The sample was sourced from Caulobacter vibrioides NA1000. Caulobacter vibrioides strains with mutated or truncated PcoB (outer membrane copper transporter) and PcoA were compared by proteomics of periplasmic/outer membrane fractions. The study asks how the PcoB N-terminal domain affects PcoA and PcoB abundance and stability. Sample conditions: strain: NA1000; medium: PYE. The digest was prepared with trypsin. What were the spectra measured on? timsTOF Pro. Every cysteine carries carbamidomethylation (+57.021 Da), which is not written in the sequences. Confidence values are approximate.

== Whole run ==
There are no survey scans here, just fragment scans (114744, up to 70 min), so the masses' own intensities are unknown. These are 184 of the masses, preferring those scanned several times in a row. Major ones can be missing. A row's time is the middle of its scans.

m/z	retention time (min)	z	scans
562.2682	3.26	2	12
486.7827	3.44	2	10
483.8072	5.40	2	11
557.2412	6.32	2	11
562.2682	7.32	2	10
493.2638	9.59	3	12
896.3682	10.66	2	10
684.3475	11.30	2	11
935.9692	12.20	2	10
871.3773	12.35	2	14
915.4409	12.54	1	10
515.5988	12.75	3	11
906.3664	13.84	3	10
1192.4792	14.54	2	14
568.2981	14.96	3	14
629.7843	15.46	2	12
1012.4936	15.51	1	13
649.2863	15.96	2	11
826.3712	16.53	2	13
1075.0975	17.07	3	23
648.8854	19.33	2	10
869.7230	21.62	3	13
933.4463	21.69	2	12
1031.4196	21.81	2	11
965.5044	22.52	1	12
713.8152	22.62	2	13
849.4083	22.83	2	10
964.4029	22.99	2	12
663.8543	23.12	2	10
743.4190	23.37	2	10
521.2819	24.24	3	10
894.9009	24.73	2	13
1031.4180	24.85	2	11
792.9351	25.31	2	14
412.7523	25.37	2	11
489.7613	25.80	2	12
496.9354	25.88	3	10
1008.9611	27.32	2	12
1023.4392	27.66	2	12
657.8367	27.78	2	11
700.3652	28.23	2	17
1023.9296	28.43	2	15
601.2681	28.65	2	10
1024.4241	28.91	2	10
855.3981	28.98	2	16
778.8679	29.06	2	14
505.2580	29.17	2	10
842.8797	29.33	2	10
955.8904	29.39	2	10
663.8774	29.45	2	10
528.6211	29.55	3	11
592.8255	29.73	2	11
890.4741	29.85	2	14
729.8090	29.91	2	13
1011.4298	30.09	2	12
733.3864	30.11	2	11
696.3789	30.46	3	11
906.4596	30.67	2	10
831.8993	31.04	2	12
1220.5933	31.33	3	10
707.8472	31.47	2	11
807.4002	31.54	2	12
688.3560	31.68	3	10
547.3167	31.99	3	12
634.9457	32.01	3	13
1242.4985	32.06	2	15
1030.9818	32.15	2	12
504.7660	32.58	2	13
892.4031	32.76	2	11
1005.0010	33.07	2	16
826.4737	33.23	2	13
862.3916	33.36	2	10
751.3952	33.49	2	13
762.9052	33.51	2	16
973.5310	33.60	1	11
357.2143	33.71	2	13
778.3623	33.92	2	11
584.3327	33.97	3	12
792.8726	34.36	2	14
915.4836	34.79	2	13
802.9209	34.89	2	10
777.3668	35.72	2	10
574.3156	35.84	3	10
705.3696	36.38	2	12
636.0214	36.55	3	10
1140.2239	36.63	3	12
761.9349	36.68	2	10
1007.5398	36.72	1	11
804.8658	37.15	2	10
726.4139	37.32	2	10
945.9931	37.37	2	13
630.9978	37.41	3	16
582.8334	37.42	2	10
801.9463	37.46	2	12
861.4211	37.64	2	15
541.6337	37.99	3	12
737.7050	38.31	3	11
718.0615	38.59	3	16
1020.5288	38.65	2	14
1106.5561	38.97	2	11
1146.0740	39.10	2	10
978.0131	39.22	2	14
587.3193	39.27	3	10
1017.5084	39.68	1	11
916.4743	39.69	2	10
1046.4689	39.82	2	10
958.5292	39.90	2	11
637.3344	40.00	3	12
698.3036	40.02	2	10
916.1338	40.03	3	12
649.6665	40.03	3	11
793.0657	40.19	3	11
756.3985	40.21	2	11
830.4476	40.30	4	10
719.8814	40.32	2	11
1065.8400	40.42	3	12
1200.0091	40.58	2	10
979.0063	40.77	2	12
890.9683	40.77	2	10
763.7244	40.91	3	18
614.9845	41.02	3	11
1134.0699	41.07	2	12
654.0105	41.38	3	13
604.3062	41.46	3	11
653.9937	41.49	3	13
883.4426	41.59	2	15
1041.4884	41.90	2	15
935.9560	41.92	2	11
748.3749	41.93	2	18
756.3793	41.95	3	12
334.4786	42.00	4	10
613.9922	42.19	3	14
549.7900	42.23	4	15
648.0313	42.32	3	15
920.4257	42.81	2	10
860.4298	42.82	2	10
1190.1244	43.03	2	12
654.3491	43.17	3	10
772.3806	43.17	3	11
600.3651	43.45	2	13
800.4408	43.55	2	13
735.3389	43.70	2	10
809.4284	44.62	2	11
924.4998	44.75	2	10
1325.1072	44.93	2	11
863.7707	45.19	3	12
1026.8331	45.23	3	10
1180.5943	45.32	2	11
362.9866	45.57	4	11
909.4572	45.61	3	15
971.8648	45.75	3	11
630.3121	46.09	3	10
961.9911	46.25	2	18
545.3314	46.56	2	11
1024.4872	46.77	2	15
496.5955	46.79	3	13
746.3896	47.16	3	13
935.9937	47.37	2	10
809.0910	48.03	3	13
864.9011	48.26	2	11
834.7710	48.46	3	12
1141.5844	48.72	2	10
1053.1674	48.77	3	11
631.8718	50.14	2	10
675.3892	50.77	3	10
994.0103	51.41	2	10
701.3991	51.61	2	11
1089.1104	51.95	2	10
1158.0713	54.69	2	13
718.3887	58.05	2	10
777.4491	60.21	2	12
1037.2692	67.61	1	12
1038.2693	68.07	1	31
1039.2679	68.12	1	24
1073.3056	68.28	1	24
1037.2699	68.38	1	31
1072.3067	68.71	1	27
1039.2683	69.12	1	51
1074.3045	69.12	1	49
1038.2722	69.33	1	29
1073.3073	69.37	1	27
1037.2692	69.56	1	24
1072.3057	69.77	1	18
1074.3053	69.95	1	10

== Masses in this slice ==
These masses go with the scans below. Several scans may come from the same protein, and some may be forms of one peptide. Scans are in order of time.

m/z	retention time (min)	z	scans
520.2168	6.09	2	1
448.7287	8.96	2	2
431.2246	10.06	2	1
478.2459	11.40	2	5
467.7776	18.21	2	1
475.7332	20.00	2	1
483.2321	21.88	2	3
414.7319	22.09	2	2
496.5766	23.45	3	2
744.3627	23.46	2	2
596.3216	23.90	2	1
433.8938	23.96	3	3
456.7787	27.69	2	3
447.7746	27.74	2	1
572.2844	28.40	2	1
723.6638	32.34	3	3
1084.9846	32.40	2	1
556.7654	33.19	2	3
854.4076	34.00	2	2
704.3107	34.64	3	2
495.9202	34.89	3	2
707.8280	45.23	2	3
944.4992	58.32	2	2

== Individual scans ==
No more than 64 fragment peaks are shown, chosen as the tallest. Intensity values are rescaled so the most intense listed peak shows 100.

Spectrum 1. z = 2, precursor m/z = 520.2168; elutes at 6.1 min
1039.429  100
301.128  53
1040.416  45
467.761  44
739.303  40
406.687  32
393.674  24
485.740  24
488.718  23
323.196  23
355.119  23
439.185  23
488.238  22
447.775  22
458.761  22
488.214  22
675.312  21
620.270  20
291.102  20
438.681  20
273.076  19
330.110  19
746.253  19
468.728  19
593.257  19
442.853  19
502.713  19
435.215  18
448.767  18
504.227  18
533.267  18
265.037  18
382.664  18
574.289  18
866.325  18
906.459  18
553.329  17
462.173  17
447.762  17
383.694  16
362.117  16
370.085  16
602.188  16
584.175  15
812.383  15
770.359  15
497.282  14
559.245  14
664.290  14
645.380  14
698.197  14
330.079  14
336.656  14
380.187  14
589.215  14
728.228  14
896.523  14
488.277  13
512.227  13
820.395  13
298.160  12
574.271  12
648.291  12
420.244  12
Peaks accounted for: 1039.429 [precursor], 301.128 [b(2)], 739.303 [y(7)], 406.687 [y(8)-CH4SO++], 488.718 [precursor-CH4SO++ isotope], 488.214 [precursor-CH4SO++], 438.681 [y(8)++], 512.227 [b(5)-CH4SO]
Ranking:
- YHM(ox)GASSDR - 90%

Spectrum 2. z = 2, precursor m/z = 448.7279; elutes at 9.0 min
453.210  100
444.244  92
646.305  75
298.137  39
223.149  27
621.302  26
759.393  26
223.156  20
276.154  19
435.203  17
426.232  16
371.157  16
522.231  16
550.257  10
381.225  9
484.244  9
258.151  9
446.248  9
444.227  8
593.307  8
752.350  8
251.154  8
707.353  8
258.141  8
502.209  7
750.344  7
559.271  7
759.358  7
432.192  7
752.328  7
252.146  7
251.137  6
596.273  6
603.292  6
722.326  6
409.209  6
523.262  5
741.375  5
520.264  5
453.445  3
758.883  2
Peaks accounted for: 453.210 [b(4)], 444.244 [y(4)], 646.305 [y(6)], 621.302 [b(6)], 759.393 [y(7)], 223.156 [a(2)], 276.154 [y(2)], 435.203 [b(4)-H2O], 426.232 [y(4)-H2O], 371.157 [int. SDPA], 550.257 [b(5)], 593.307 [a(6)], 251.154 [b(2)], 258.141 [y(2)-H2O], 750.344 [b(7)], 559.271 [y(5)], 603.292 [b(6)-H2O], 741.375 [y(7)-H2O]
Ranking:
- HISDPAEK - 99%

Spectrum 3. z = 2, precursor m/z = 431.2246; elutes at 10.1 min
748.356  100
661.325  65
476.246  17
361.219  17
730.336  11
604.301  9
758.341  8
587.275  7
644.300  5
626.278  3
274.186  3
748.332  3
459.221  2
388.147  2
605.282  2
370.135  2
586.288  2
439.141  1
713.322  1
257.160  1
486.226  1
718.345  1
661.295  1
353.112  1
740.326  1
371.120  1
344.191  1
Peaks accounted for: 748.356 [y(7)], 661.325 [y(6)], 476.246 [y(4)], 361.219 [y(3)], 730.336 [y(7)-H2O], 604.301 [y(5)], 587.275 [y(5)-NH3], 644.300 [y(6)-NH3], 274.186 [y(2)], 459.221 [y(4)-NH3], 388.147 [int. SGQD], 586.288 [y(5)-H2O], 257.160 [y(2)-NH3], 344.191 [y(3)-NH3]
Ranking:
- LSGQDSVR - 99%

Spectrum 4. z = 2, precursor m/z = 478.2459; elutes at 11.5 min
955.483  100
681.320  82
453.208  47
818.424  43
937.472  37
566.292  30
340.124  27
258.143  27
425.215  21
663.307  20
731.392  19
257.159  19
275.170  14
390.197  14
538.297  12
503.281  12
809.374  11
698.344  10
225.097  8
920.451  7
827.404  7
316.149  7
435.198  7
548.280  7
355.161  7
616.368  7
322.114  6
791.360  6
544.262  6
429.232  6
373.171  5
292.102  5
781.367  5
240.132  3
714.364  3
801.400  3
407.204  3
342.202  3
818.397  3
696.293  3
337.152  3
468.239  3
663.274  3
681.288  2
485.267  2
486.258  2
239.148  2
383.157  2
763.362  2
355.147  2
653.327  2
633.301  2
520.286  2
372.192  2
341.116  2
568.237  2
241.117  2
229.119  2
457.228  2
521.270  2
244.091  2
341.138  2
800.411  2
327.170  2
Peaks accounted for: 955.483 [precursor], 681.320 [b(6)], 453.208 [b(4)], 818.424 [y(7)], 566.292 [b(5)], 340.124 [b(3)], 258.143 [y(2)-NH3], 425.215 [a(4)], 663.307 [b(6)-H2O], 731.392 [y(6)], 257.159 [y(2)-H2O], 275.170 [y(2)], 390.197 [y(3)], 538.297 [a(5)], 503.281 [y(4)], 809.374 [b(7)], 225.097 [b(2)], 316.149 [int. SDI], 435.198 [b(4)-H2O], 548.280 [b(5)-H2O], 616.368 [y(5)], 322.114 [b(3)-H2O], 791.360 [b(7)-H2O], 429.232 [int. SDII], 373.171 [y(3)-NH3], 714.364 [y(6)-NH3], 801.400 [y(7)-NH3], 342.202 [int. DII], 485.267 [y(4)-H2O], 486.258 [y(4)-NH3], 653.327 [a(6)], 229.119 [int. DI], 457.228 [int. DIID], 244.091 [int. DQ], 800.411 [y(7)-H2O]
Ranking:
- HSDIIDQK - 99%

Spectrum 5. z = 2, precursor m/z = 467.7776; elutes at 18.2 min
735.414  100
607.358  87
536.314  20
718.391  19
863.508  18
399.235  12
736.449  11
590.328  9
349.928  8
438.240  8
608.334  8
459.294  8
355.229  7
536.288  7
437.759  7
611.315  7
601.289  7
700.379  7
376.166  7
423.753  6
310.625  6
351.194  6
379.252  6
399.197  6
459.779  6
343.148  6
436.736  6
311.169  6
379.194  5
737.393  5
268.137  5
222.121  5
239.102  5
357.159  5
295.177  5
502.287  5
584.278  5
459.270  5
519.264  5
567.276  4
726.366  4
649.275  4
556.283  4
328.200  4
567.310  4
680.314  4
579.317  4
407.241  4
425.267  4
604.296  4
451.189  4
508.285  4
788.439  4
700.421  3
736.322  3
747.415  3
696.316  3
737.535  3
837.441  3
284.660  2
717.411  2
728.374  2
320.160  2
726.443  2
Peaks accounted for: 735.414 [y(6)], 607.358 [y(5)], 536.314 [y(4)], 718.391 [y(6)-NH3], 863.508 [y(7)], 399.235 [b(4)], 590.328 [y(5)-NH3], 311.169 [b(3)-NH3], 295.177 [y(5)-H2O++], 459.270 [precursor-NH3++], 328.200 [b(3)], 717.411 [y(6)-H2O], 320.160 [int. AFT]
Ranking:
- AKQAFTLR - 99%

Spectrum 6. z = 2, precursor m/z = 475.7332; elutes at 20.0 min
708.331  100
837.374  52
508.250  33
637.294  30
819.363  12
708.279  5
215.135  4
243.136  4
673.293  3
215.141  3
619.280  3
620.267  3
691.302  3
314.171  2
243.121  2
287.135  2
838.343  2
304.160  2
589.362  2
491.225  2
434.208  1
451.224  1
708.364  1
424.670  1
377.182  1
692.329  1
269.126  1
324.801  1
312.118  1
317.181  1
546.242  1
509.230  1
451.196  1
Peaks accounted for: 708.331 [y(6)], 837.374 [y(7)], 508.250 [y(4)], 637.294 [y(5)], 819.363 [y(7)-H2O], 243.136 [b(2)], 215.141 [a(2)], 619.280 [y(5)-H2O], 620.267 [y(5)-NH3], 691.302 [y(6)-NH3], 314.171 [b(3)], 287.135 [y(2)-NH3], 304.160 [y(2)], 491.225 [y(4)-NH3], 434.208 [y(3)-NH3]
Ranking:
- IEAEGFER - 99%

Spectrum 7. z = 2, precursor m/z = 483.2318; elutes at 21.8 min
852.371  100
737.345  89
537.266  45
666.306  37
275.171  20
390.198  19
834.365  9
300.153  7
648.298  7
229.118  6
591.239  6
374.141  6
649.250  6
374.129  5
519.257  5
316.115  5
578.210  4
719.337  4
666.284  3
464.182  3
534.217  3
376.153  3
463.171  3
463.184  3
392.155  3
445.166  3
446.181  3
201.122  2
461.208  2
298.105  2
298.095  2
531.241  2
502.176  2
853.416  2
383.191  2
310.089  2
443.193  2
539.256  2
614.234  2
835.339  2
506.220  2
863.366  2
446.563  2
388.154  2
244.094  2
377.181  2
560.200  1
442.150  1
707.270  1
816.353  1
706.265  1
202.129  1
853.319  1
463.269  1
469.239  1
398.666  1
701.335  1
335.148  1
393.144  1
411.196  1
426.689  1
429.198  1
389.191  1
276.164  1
Peaks accounted for: 852.371 [y(8)], 737.345 [y(7)], 537.266 [y(5)], 666.306 [y(6)], 275.171 [y(3)], 390.198 [y(4)], 834.365 [y(8)-H2O], 300.153 [b(3)], 648.298 [y(6)-H2O], 229.118 [b(2)], 519.257 [y(5)-H2O], 316.115 [int. DAE], 719.337 [y(7)-H2O], 463.184 [int. DAEF], 201.122 [a(2)], 298.105 [int. DAE-H2O], 835.339 [y(8)-NH3], 244.094 [int. DAG], 426.689 [y(8)++], 429.198 [b(4)]
Ranking:
- LDAEFDAGK - 99%

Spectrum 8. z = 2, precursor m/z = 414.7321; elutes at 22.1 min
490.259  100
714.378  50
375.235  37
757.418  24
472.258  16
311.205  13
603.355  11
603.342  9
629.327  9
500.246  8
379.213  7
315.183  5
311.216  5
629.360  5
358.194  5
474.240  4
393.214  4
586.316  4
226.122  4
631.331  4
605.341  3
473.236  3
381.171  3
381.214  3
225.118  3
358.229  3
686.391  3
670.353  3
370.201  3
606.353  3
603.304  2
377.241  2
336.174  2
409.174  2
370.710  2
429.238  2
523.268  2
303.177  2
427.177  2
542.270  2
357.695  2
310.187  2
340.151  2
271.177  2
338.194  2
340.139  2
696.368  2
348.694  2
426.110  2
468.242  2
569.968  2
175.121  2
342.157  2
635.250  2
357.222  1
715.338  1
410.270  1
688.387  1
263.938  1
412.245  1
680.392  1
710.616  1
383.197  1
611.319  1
Peaks accounted for: 490.259 [y(4)], 375.235 [y(3)], 757.418 [y(7)], 472.258 [y(4)-H2O], 603.342 [y(5)], 379.213 [y(7)++], 586.316 [y(5)-NH3], 226.122 [b(3)], 473.236 [y(4)-NH3], 686.391 [y(6)], 271.177 [y(2)-NH3], 175.121 [y(1)], 357.222 [y(3)-H2O]
Ranking:
- AAT(-h2o)LDSLR - 90%

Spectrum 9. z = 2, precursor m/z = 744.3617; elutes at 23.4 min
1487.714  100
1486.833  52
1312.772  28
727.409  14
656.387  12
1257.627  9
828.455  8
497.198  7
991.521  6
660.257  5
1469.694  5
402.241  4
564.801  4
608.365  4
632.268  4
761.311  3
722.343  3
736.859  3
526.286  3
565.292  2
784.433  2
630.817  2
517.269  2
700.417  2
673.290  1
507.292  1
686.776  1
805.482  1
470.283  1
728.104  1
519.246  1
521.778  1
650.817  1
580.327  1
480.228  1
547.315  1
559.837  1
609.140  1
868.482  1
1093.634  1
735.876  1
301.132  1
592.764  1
Peaks accounted for: 1487.714 [precursor], 727.409 [y(6)], 1257.627 [y(10)], 828.455 [y(7)], 497.198 [b(4)], 991.521 [y(8)], 660.257 [b(5)], 402.241 [y(3)], 564.801 [y(9)++], 632.268 [a(5)], 761.311 [b(6)], 517.269 [y(4)]
Ranking:
- TEEHYTPLN(deam)NIR - 95%

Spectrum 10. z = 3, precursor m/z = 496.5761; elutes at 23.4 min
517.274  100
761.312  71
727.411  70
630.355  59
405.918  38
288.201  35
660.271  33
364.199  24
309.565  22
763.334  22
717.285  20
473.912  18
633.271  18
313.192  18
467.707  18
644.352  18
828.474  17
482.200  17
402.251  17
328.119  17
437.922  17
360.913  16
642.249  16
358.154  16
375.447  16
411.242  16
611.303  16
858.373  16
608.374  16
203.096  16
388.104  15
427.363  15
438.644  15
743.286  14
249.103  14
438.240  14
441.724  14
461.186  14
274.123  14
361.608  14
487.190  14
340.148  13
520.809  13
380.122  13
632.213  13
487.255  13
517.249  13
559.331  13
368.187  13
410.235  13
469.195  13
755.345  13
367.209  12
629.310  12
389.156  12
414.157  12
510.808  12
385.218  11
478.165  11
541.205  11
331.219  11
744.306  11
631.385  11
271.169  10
Same neutral mass as scan 9, at another charge and at about the same time. Shared peaks include that scan's b(5), b(6), y(3), y(4), y(6) and y(7).
Peaks accounted for: 517.274 [y(4)], 761.312 [b(6)], 727.411 [y(6)], 630.355 [y(5)], 288.201 [y(2)], 660.271 [b(5)], 828.474 [y(7)], 402.251 [y(3)], 642.249 [b(5)-H2O], 858.373 [b(7)], 743.286 [b(6)-H2O], 249.103 [b(4)++], 487.255 [y(8)-H2O++], 629.310 [y(10)++], 385.218 [y(3)-NH3]
Ranking:
- TEEHYTPLN(deam)NIR - 90%
- TEEHYTPLNN(deam)IR - 5%
Localization is not certain.

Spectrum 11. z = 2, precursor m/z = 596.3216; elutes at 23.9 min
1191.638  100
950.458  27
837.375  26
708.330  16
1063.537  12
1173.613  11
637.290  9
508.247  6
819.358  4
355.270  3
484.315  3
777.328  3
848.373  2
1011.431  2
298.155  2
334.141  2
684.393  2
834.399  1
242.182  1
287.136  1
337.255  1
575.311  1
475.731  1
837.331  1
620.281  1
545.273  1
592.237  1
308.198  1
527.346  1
Relative to scan 6, this peptide measures about 241.18 Da heavier. The peaks in common include that scan's y(4), y(5), y(6) and y(7). Shifted by that mass: scan 6's b(2) to 484.315 (b(4) here).
Peaks accounted for: 1191.638 [precursor], 950.458 [y(8)], 837.375 [y(7)], 708.330 [y(6)], 1063.537 [y(9)], 637.290 [y(5)], 508.247 [y(4)], 819.358 [y(7)-H2O], 355.270 [b(3)], 484.315 [b(4)], 334.141 [int. EGF], 684.393 [b(6)], 242.182 [b(2)], 287.136 [y(2)-NH3], 337.255 [b(3)-H2O], 475.731 [y(8)++]
Ranking:
- KLIEAEGFER - 99%

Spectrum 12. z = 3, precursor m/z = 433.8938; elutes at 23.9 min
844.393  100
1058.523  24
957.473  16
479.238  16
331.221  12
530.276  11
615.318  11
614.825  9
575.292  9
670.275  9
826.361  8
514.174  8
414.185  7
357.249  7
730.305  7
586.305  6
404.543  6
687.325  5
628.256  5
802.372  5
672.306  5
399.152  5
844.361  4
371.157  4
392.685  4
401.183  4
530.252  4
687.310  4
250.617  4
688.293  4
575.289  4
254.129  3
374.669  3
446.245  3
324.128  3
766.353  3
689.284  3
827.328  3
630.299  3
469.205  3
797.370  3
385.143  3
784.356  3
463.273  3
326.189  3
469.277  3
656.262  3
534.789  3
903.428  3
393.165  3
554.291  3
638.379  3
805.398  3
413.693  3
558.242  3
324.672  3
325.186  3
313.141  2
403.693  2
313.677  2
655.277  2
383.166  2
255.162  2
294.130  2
Peaks accounted for: 844.393 [y(7)], 1058.523 [y(9)], 957.473 [y(8)], 479.238 [y(8)++], 331.221 [y(2)], 614.825 [y(11)++], 670.275 [int. PGDEDR], 514.174 [int. PGDED], 414.185 [y(7)-NH3++], 730.305 [y(6)-NH3], 586.305 [y(10)++], 672.306 [y(5)-H2O], 399.152 [int. PGDE], 575.289 [y(4)], 446.245 [y(3)], 413.693 [y(7)-H2O++], 325.186 [b(4)-H2O]
Ranking:
- AGLTLPGDEDRR - 99%

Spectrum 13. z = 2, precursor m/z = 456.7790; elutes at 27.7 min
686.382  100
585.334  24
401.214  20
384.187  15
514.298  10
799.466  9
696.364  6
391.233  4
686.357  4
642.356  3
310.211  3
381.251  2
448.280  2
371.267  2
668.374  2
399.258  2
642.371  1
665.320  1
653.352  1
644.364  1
Peaks accounted for: 686.382 [y(6)], 585.334 [y(5)], 401.214 [y(3)], 384.187 [y(3)-NH3], 514.298 [y(4)], 799.466 [y(7)], 391.233 [y(7)-H2O++], 310.211 [b(3)-H2O], 381.251 [b(4)-H2O], 371.267 [a(4)], 668.374 [y(6)-H2O], 399.258 [b(4)]
Ranking:
- LITAIPER - 50%
- ILTALPER - 50%
The sequence fits with Ile and with Leu.

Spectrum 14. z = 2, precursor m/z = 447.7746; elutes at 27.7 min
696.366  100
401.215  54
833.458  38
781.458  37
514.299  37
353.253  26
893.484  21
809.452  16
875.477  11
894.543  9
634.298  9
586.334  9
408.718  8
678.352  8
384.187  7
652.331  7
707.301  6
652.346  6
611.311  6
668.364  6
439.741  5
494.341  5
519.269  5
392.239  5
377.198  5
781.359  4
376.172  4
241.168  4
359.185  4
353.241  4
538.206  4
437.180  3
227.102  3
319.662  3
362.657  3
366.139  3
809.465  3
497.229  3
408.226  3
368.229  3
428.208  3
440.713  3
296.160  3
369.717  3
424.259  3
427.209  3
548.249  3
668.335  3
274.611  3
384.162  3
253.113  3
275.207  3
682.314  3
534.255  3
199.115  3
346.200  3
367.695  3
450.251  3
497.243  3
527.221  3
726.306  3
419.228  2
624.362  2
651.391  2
Peaks accounted for: 401.215 [y(3)], 781.458 [y(7)], 514.299 [y(4)], 894.543 [precursor], 384.187 [y(3)-NH3]
Ranking:
- LIT(-h2o)AIPER - 80%
- another sequence or form - 20%

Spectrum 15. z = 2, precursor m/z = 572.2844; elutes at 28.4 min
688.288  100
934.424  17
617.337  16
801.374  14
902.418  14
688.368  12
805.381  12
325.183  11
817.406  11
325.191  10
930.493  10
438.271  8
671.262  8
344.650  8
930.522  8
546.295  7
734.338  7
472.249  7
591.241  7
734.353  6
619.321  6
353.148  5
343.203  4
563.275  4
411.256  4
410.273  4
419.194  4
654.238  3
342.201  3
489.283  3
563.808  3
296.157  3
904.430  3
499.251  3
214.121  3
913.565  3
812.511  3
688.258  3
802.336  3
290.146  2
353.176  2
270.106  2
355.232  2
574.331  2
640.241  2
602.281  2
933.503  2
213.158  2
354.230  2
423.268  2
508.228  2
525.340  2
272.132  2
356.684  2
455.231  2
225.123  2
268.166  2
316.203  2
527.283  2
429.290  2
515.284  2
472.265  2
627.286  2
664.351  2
Against scan 12, the neutral mass is about 156.11 Da lighter. Moved by the same mass: that scan's y(3) to 290.146 (y(2) here), y(4) to 419.194 (y(3) here), y(7) to 688.288 (y(6) here), y(8) to 801.374 (y(7) here), y(9) to 902.418 (y(8) here).
Peaks accounted for: 688.288 [y(6)], 801.374 [y(7)], 902.418 [y(8)], 325.183 [b(4)-H2O], 438.271 [b(5)-H2O], 671.262 [y(6)-NH3], 344.650 [y(6)++], 591.241 [y(5)], 343.203 [b(4)], 563.275 [precursor-H2O++], 419.194 [y(3)], 499.251 [y(9)-H2O++], 290.146 [y(2)], 272.132 [y(2)-H2O], 268.166 [int. LPG]
Ranking:
- AGLTLPGDEDR - 99%

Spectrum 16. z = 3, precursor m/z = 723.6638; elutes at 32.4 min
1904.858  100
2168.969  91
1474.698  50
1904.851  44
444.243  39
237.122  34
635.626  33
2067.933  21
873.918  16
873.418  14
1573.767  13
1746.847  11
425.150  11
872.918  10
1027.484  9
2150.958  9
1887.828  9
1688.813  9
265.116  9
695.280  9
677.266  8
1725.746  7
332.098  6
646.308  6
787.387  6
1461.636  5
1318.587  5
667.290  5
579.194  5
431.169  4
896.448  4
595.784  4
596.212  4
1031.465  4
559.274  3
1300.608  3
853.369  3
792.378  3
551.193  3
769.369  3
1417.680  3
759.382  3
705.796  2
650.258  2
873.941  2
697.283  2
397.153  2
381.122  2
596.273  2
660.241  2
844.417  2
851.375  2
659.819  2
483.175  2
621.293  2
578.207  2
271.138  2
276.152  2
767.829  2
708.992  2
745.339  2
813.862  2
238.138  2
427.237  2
Compared with scan 2, the neutral mass is about 1272.53 Da heavier. Recurring here: scan 2's y(2), y(4), y(5), y(6) and y(7). Moved by the same mass: that scan's b(4) to 1725.746 (b(15) here).
Peaks accounted for: 1904.858 [y(17)], 2168.969 [precursor], 1474.698 [y(13)], 444.243 [y(4)], 237.122 [a(2)], 635.626 [y(17)+++], 2067.933 [y(18)], 873.918 [y(16)++ 2nd isotope], 873.418 [y(16)++ isotope], 1573.767 [y(14)], 425.150 [b(3)], 872.918 [y(16)++], 1027.484 [y(9)], 1887.828 [y(17)-NH3], 265.116 [b(2)], 695.280 [b(6)], 677.266 [b(6)-H2O], 1725.746 [b(15)], 646.308 [y(6)], 787.387 [y(14)++], 1318.587 [y(11)], 667.290 [a(6)], 579.194 [b(5)-NH3], 431.169 [int. CGNV], 896.448 [y(8)], 595.784 [y(10)++], 596.212 [b(5)], 559.274 [y(5)], 1300.608 [y(11)-H2O], 1417.680 [y(12)], 759.382 [y(7)], 705.796 [b(12)++], 697.283 [b(12)-NH3++], 397.153 [a(3)], 381.122 [int. YCG], 844.417 [y(15)++], 851.375 [b(8)], 659.819 [y(11)++], 578.207 [b(5)-H2O], 271.138 [y(5)-H2O++], 276.152 [y(2)]
Ranking:
- TYCGNVGVQYMHISDPAEK - 99%

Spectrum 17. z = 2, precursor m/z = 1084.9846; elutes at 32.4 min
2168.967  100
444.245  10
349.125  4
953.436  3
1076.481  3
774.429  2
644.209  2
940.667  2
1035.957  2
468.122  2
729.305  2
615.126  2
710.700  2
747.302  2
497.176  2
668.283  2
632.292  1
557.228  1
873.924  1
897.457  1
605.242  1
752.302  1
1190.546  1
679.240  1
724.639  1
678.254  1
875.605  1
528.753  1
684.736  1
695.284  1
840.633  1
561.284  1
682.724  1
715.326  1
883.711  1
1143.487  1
Peaks accounted for: 2168.967 [precursor], 444.245 [y(4)], 1076.481 [precursor-NH3++], 752.302 [b(7)], 1190.546 [y(10)], 678.254 [b(6)-NH3], 695.284 [b(6)]
Ranking:
- TYCGNVGVQYMHISDPAEK - 60%
- another sequence or form - 40%

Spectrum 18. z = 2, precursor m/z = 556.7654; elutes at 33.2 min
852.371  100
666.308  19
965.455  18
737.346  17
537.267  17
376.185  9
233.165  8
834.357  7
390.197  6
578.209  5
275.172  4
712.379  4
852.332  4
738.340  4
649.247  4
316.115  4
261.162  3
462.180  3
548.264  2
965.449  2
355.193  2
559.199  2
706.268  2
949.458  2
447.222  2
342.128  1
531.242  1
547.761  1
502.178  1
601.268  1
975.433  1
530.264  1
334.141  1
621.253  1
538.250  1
Relative to scan 7, the neutral mass is about 147.07 Da heavier. Recurring here: scan 7's y(3), y(4), y(5), y(6), y(7) and y(8). Shifted by that mass: scan 7's b(2) to 376.185 (b(3) here), b(3) to 447.222 (b(4) here).
Peaks accounted for: 852.371 [y(8)], 666.308 [y(6)], 965.455 [y(9)], 737.346 [y(7)], 537.267 [y(5)], 376.185 [b(3)], 233.165 [a(2)], 834.357 [y(8)-H2O], 390.197 [y(4)], 275.172 [y(3)], 316.115 [int. DAE], 261.162 [b(2)], 447.222 [b(4)], 547.761 [precursor-H2O++], 334.141 [int. FDA]
Ranking:
- FLDAEFDAGK - 99%

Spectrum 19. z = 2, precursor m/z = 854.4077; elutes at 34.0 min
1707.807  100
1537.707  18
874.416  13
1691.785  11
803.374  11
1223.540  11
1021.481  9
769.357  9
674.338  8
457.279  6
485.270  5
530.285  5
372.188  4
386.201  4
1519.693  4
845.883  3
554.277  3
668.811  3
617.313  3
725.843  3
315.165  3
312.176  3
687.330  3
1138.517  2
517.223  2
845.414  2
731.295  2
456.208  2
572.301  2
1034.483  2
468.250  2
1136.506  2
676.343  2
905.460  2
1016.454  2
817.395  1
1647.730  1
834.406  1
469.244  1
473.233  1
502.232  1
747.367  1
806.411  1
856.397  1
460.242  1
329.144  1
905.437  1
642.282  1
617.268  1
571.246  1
Peaks accounted for: 1707.807 [precursor], 1537.707 [y(14)], 874.416 [y(8)], 803.374 [y(7)], 1223.540 [y(11)], 1021.481 [y(9)], 769.357 [y(14)++], 674.338 [y(6)], 457.279 [a(5)], 485.270 [b(5)], 530.285 [y(4)], 372.188 [b(4)], 1519.693 [y(14)-H2O], 845.883 [precursor-NH3++], 668.811 [y(12)++], 617.313 [y(5)], 725.843 [y(13)++], 315.165 [int. SNL], 312.176 [y(2)], 687.330 [b(7)], 845.414 [precursor-H2O++], 572.301 [b(6)], 1034.483 [b(10)], 468.250 [b(5)-NH3], 1136.506 [y(10)], 1016.454 [b(10)-H2O], 834.406 [b(8)], 502.232 [y(9)-H2O++], 856.397 [y(8)-H2O], 905.437 [b(9)]
Ranking:
- AVSNLSDFAEGSAFHR - 99%

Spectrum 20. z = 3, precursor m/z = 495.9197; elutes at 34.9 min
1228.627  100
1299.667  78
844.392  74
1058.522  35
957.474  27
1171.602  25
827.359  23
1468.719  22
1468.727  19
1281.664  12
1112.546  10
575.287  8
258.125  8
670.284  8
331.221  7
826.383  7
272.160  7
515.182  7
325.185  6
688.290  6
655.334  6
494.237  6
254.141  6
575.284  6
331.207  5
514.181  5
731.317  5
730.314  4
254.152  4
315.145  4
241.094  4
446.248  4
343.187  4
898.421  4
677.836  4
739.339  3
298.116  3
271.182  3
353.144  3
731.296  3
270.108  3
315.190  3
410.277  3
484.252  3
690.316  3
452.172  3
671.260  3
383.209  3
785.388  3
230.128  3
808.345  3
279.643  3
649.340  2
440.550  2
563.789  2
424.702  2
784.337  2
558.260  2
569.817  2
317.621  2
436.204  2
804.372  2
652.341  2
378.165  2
Relative to scan 12, this peptide measures about 186.08 Da heavier. Recurring here: that scan's y(2), y(3), y(4), y(7), y(8) and y(9).
Peaks accounted for: 1228.627 [y(11)], 1299.667 [y(12)], 844.392 [y(7)], 1058.522 [y(9)], 957.474 [y(8)], 1171.602 [y(10)], 827.359 [y(7)-NH3], 1281.664 [y(12)-H2O], 575.287 [y(4)], 258.125 [b(2)], 670.284 [int. PGDEDR], 331.221 [y(2)], 826.383 [y(7)-H2O], 272.160 [int. GLT], 514.181 [int. PGDED], 730.314 [y(6)-NH3], 254.152 [int. GLT-H2O], 315.145 [b(3)], 446.248 [y(3)], 270.108 [int. PGD], 690.316 [y(5)], 230.128 [a(2)], 558.260 [y(4)-NH3]
Ranking:
- WAGLTLPGDEDRR - 99%

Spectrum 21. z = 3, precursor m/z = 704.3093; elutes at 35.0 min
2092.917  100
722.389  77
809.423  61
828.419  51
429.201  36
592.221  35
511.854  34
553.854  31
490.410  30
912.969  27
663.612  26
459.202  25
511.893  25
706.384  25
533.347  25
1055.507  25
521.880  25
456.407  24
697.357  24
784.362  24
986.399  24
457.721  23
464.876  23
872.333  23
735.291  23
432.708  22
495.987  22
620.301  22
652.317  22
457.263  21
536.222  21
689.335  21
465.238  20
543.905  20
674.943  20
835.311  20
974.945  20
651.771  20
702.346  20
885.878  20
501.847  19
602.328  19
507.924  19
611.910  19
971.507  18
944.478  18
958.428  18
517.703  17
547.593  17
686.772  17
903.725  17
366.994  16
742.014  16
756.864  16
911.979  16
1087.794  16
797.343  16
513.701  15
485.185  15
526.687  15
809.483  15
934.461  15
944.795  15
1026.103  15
Peaks accounted for: 722.389 [y(6)], 809.423 [y(7)], 592.221 [b(11)-H2O++], 872.333 [b(8)], 735.291 [b(14)-NH3++], 620.301 [y(11)++], 686.772 [b(13)-NH3++], 485.185 [b(9)++]
Ranking:
- FGHNEGDDPTMTSPLMYAK - 60%
- another sequence or form - 40%

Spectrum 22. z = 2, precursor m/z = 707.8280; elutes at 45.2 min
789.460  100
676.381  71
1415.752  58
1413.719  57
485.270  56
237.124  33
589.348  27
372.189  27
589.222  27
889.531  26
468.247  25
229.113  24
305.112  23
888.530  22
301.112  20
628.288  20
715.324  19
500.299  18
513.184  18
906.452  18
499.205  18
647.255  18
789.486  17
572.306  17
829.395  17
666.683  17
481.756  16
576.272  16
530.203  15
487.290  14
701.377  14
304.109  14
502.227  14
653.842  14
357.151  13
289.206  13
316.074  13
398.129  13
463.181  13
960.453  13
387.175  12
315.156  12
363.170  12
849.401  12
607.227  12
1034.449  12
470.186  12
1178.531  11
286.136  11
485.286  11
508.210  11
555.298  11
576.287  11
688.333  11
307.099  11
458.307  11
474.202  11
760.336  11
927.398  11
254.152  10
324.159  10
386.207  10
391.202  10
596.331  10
Against scan 19, this peptide measures about 293.16 Da lighter. The peaks in common include that scan's b(4), b(5) and b(6). Shifted by that mass: scan 19's y(4) to 237.124 (y(2) here), y(5) to 324.159 (y(3) here).
Peaks accounted for: 485.270 [b(5)], 237.124 [y(2)], 372.189 [b(4)], 468.247 [b(5)-NH3], 572.306 [b(6)], 363.170 [y(4)-H2O], 1178.531 [b(12)], 324.159 [y(3)]
Ranking:
- AVSNLSDFAEGSAF - 80%
- another sequence or form - 20%

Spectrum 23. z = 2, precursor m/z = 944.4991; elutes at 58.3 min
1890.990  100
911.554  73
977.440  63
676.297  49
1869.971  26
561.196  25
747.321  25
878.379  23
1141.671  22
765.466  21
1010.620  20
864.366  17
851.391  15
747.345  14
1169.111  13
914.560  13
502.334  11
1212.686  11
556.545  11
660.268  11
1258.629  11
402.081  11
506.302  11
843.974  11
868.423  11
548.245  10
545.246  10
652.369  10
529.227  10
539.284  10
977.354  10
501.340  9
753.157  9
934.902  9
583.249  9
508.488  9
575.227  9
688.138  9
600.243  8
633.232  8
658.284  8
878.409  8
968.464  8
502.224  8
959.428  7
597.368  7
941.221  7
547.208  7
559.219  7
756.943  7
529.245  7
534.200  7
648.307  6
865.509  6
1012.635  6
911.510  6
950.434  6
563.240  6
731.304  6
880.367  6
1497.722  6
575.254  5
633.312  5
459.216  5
Peaks accounted for: 911.554 [y(8)], 977.440 [b(10)], 676.297 [b(7)], 747.321 [b(8)], 878.379 [b(9)], 1141.671 [y(10)], 1010.620 [y(9)], 1212.686 [y(11)], 1258.629 [b(13)], 652.369 [int. PALEQI], 539.284 [int. PALEQ], 501.340 [y(4)], 658.284 [b(7)-H2O], 959.428 [b(10)-H2O], 529.245 [b(6)-H2O], 1497.722 [b(15)-H2O]
Ranking:
- FGLDGGEAMVPALEQIIK - 90%

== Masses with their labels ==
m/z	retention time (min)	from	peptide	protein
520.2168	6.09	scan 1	YHM(ox)GASSDR	sucA
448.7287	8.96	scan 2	HISDPAEK	sucA
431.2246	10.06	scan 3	LSGQDSVR	sucA
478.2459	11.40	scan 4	HSDIIDQK	sucA
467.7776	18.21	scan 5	AKQAFTLR	sucA
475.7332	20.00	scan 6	IEAEGFER	sucA
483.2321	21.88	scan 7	LDAEFDAGK	sucA
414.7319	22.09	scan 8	AAT(-h2o)LDSLR	sucA
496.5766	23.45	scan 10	TEEHYTPLN(deam)NIR (site uncertain)	sucA
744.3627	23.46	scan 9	TEEHYTPLN(deam)NIR	sucA
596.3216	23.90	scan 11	KLIEAEGFER	sucA
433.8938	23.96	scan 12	AGLTLPGDEDRR	sucA
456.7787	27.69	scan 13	LITAIPER (I or L uncertain)	sucA
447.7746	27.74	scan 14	LIT(-h2o)AIPER (uncertain)	sucA, if the peptide is right
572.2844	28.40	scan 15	AGLTLPGDEDR	sucA
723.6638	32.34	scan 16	TYCGNVGVQYMHISDPAEK	sucA
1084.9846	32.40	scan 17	TYCGNVGVQYMHISDPAEK (uncertain)	sucA, if the peptide is right
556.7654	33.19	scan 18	FLDAEFDAGK	sucA
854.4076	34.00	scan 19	AVSNLSDFAEGSAFHR	sucA
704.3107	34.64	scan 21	FGHNEGDDPTMTSPLMYAK (uncertain)	sucA, if the peptide is right
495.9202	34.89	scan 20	WAGLTLPGDEDRR	sucA
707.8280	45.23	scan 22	AVSNLSDFAEGSAF (uncertain)	sucA, if the peptide is right
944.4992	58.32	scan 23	FGLDGGEAMVPALEQIIK	sucA

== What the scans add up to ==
- Scans 1, 2, 3, 4, 5, 6, 7, 8, 9, 10, 11, 12, 13, 15, 16, 18, 19, 20 and 23: 18 peptides of 2-oxoglutarate dehydrogenase E1 component (sucA, A0A0H3C4B5). These scans cover residues 116-123, 194-212, 239-248, 260-277, 333-341, 372-379, 551-560, 574-586, 602-609, 655-662, 669-688 and 829-844 of its 987 residues. Scans 14, 17, 21 and 22 may belong here too.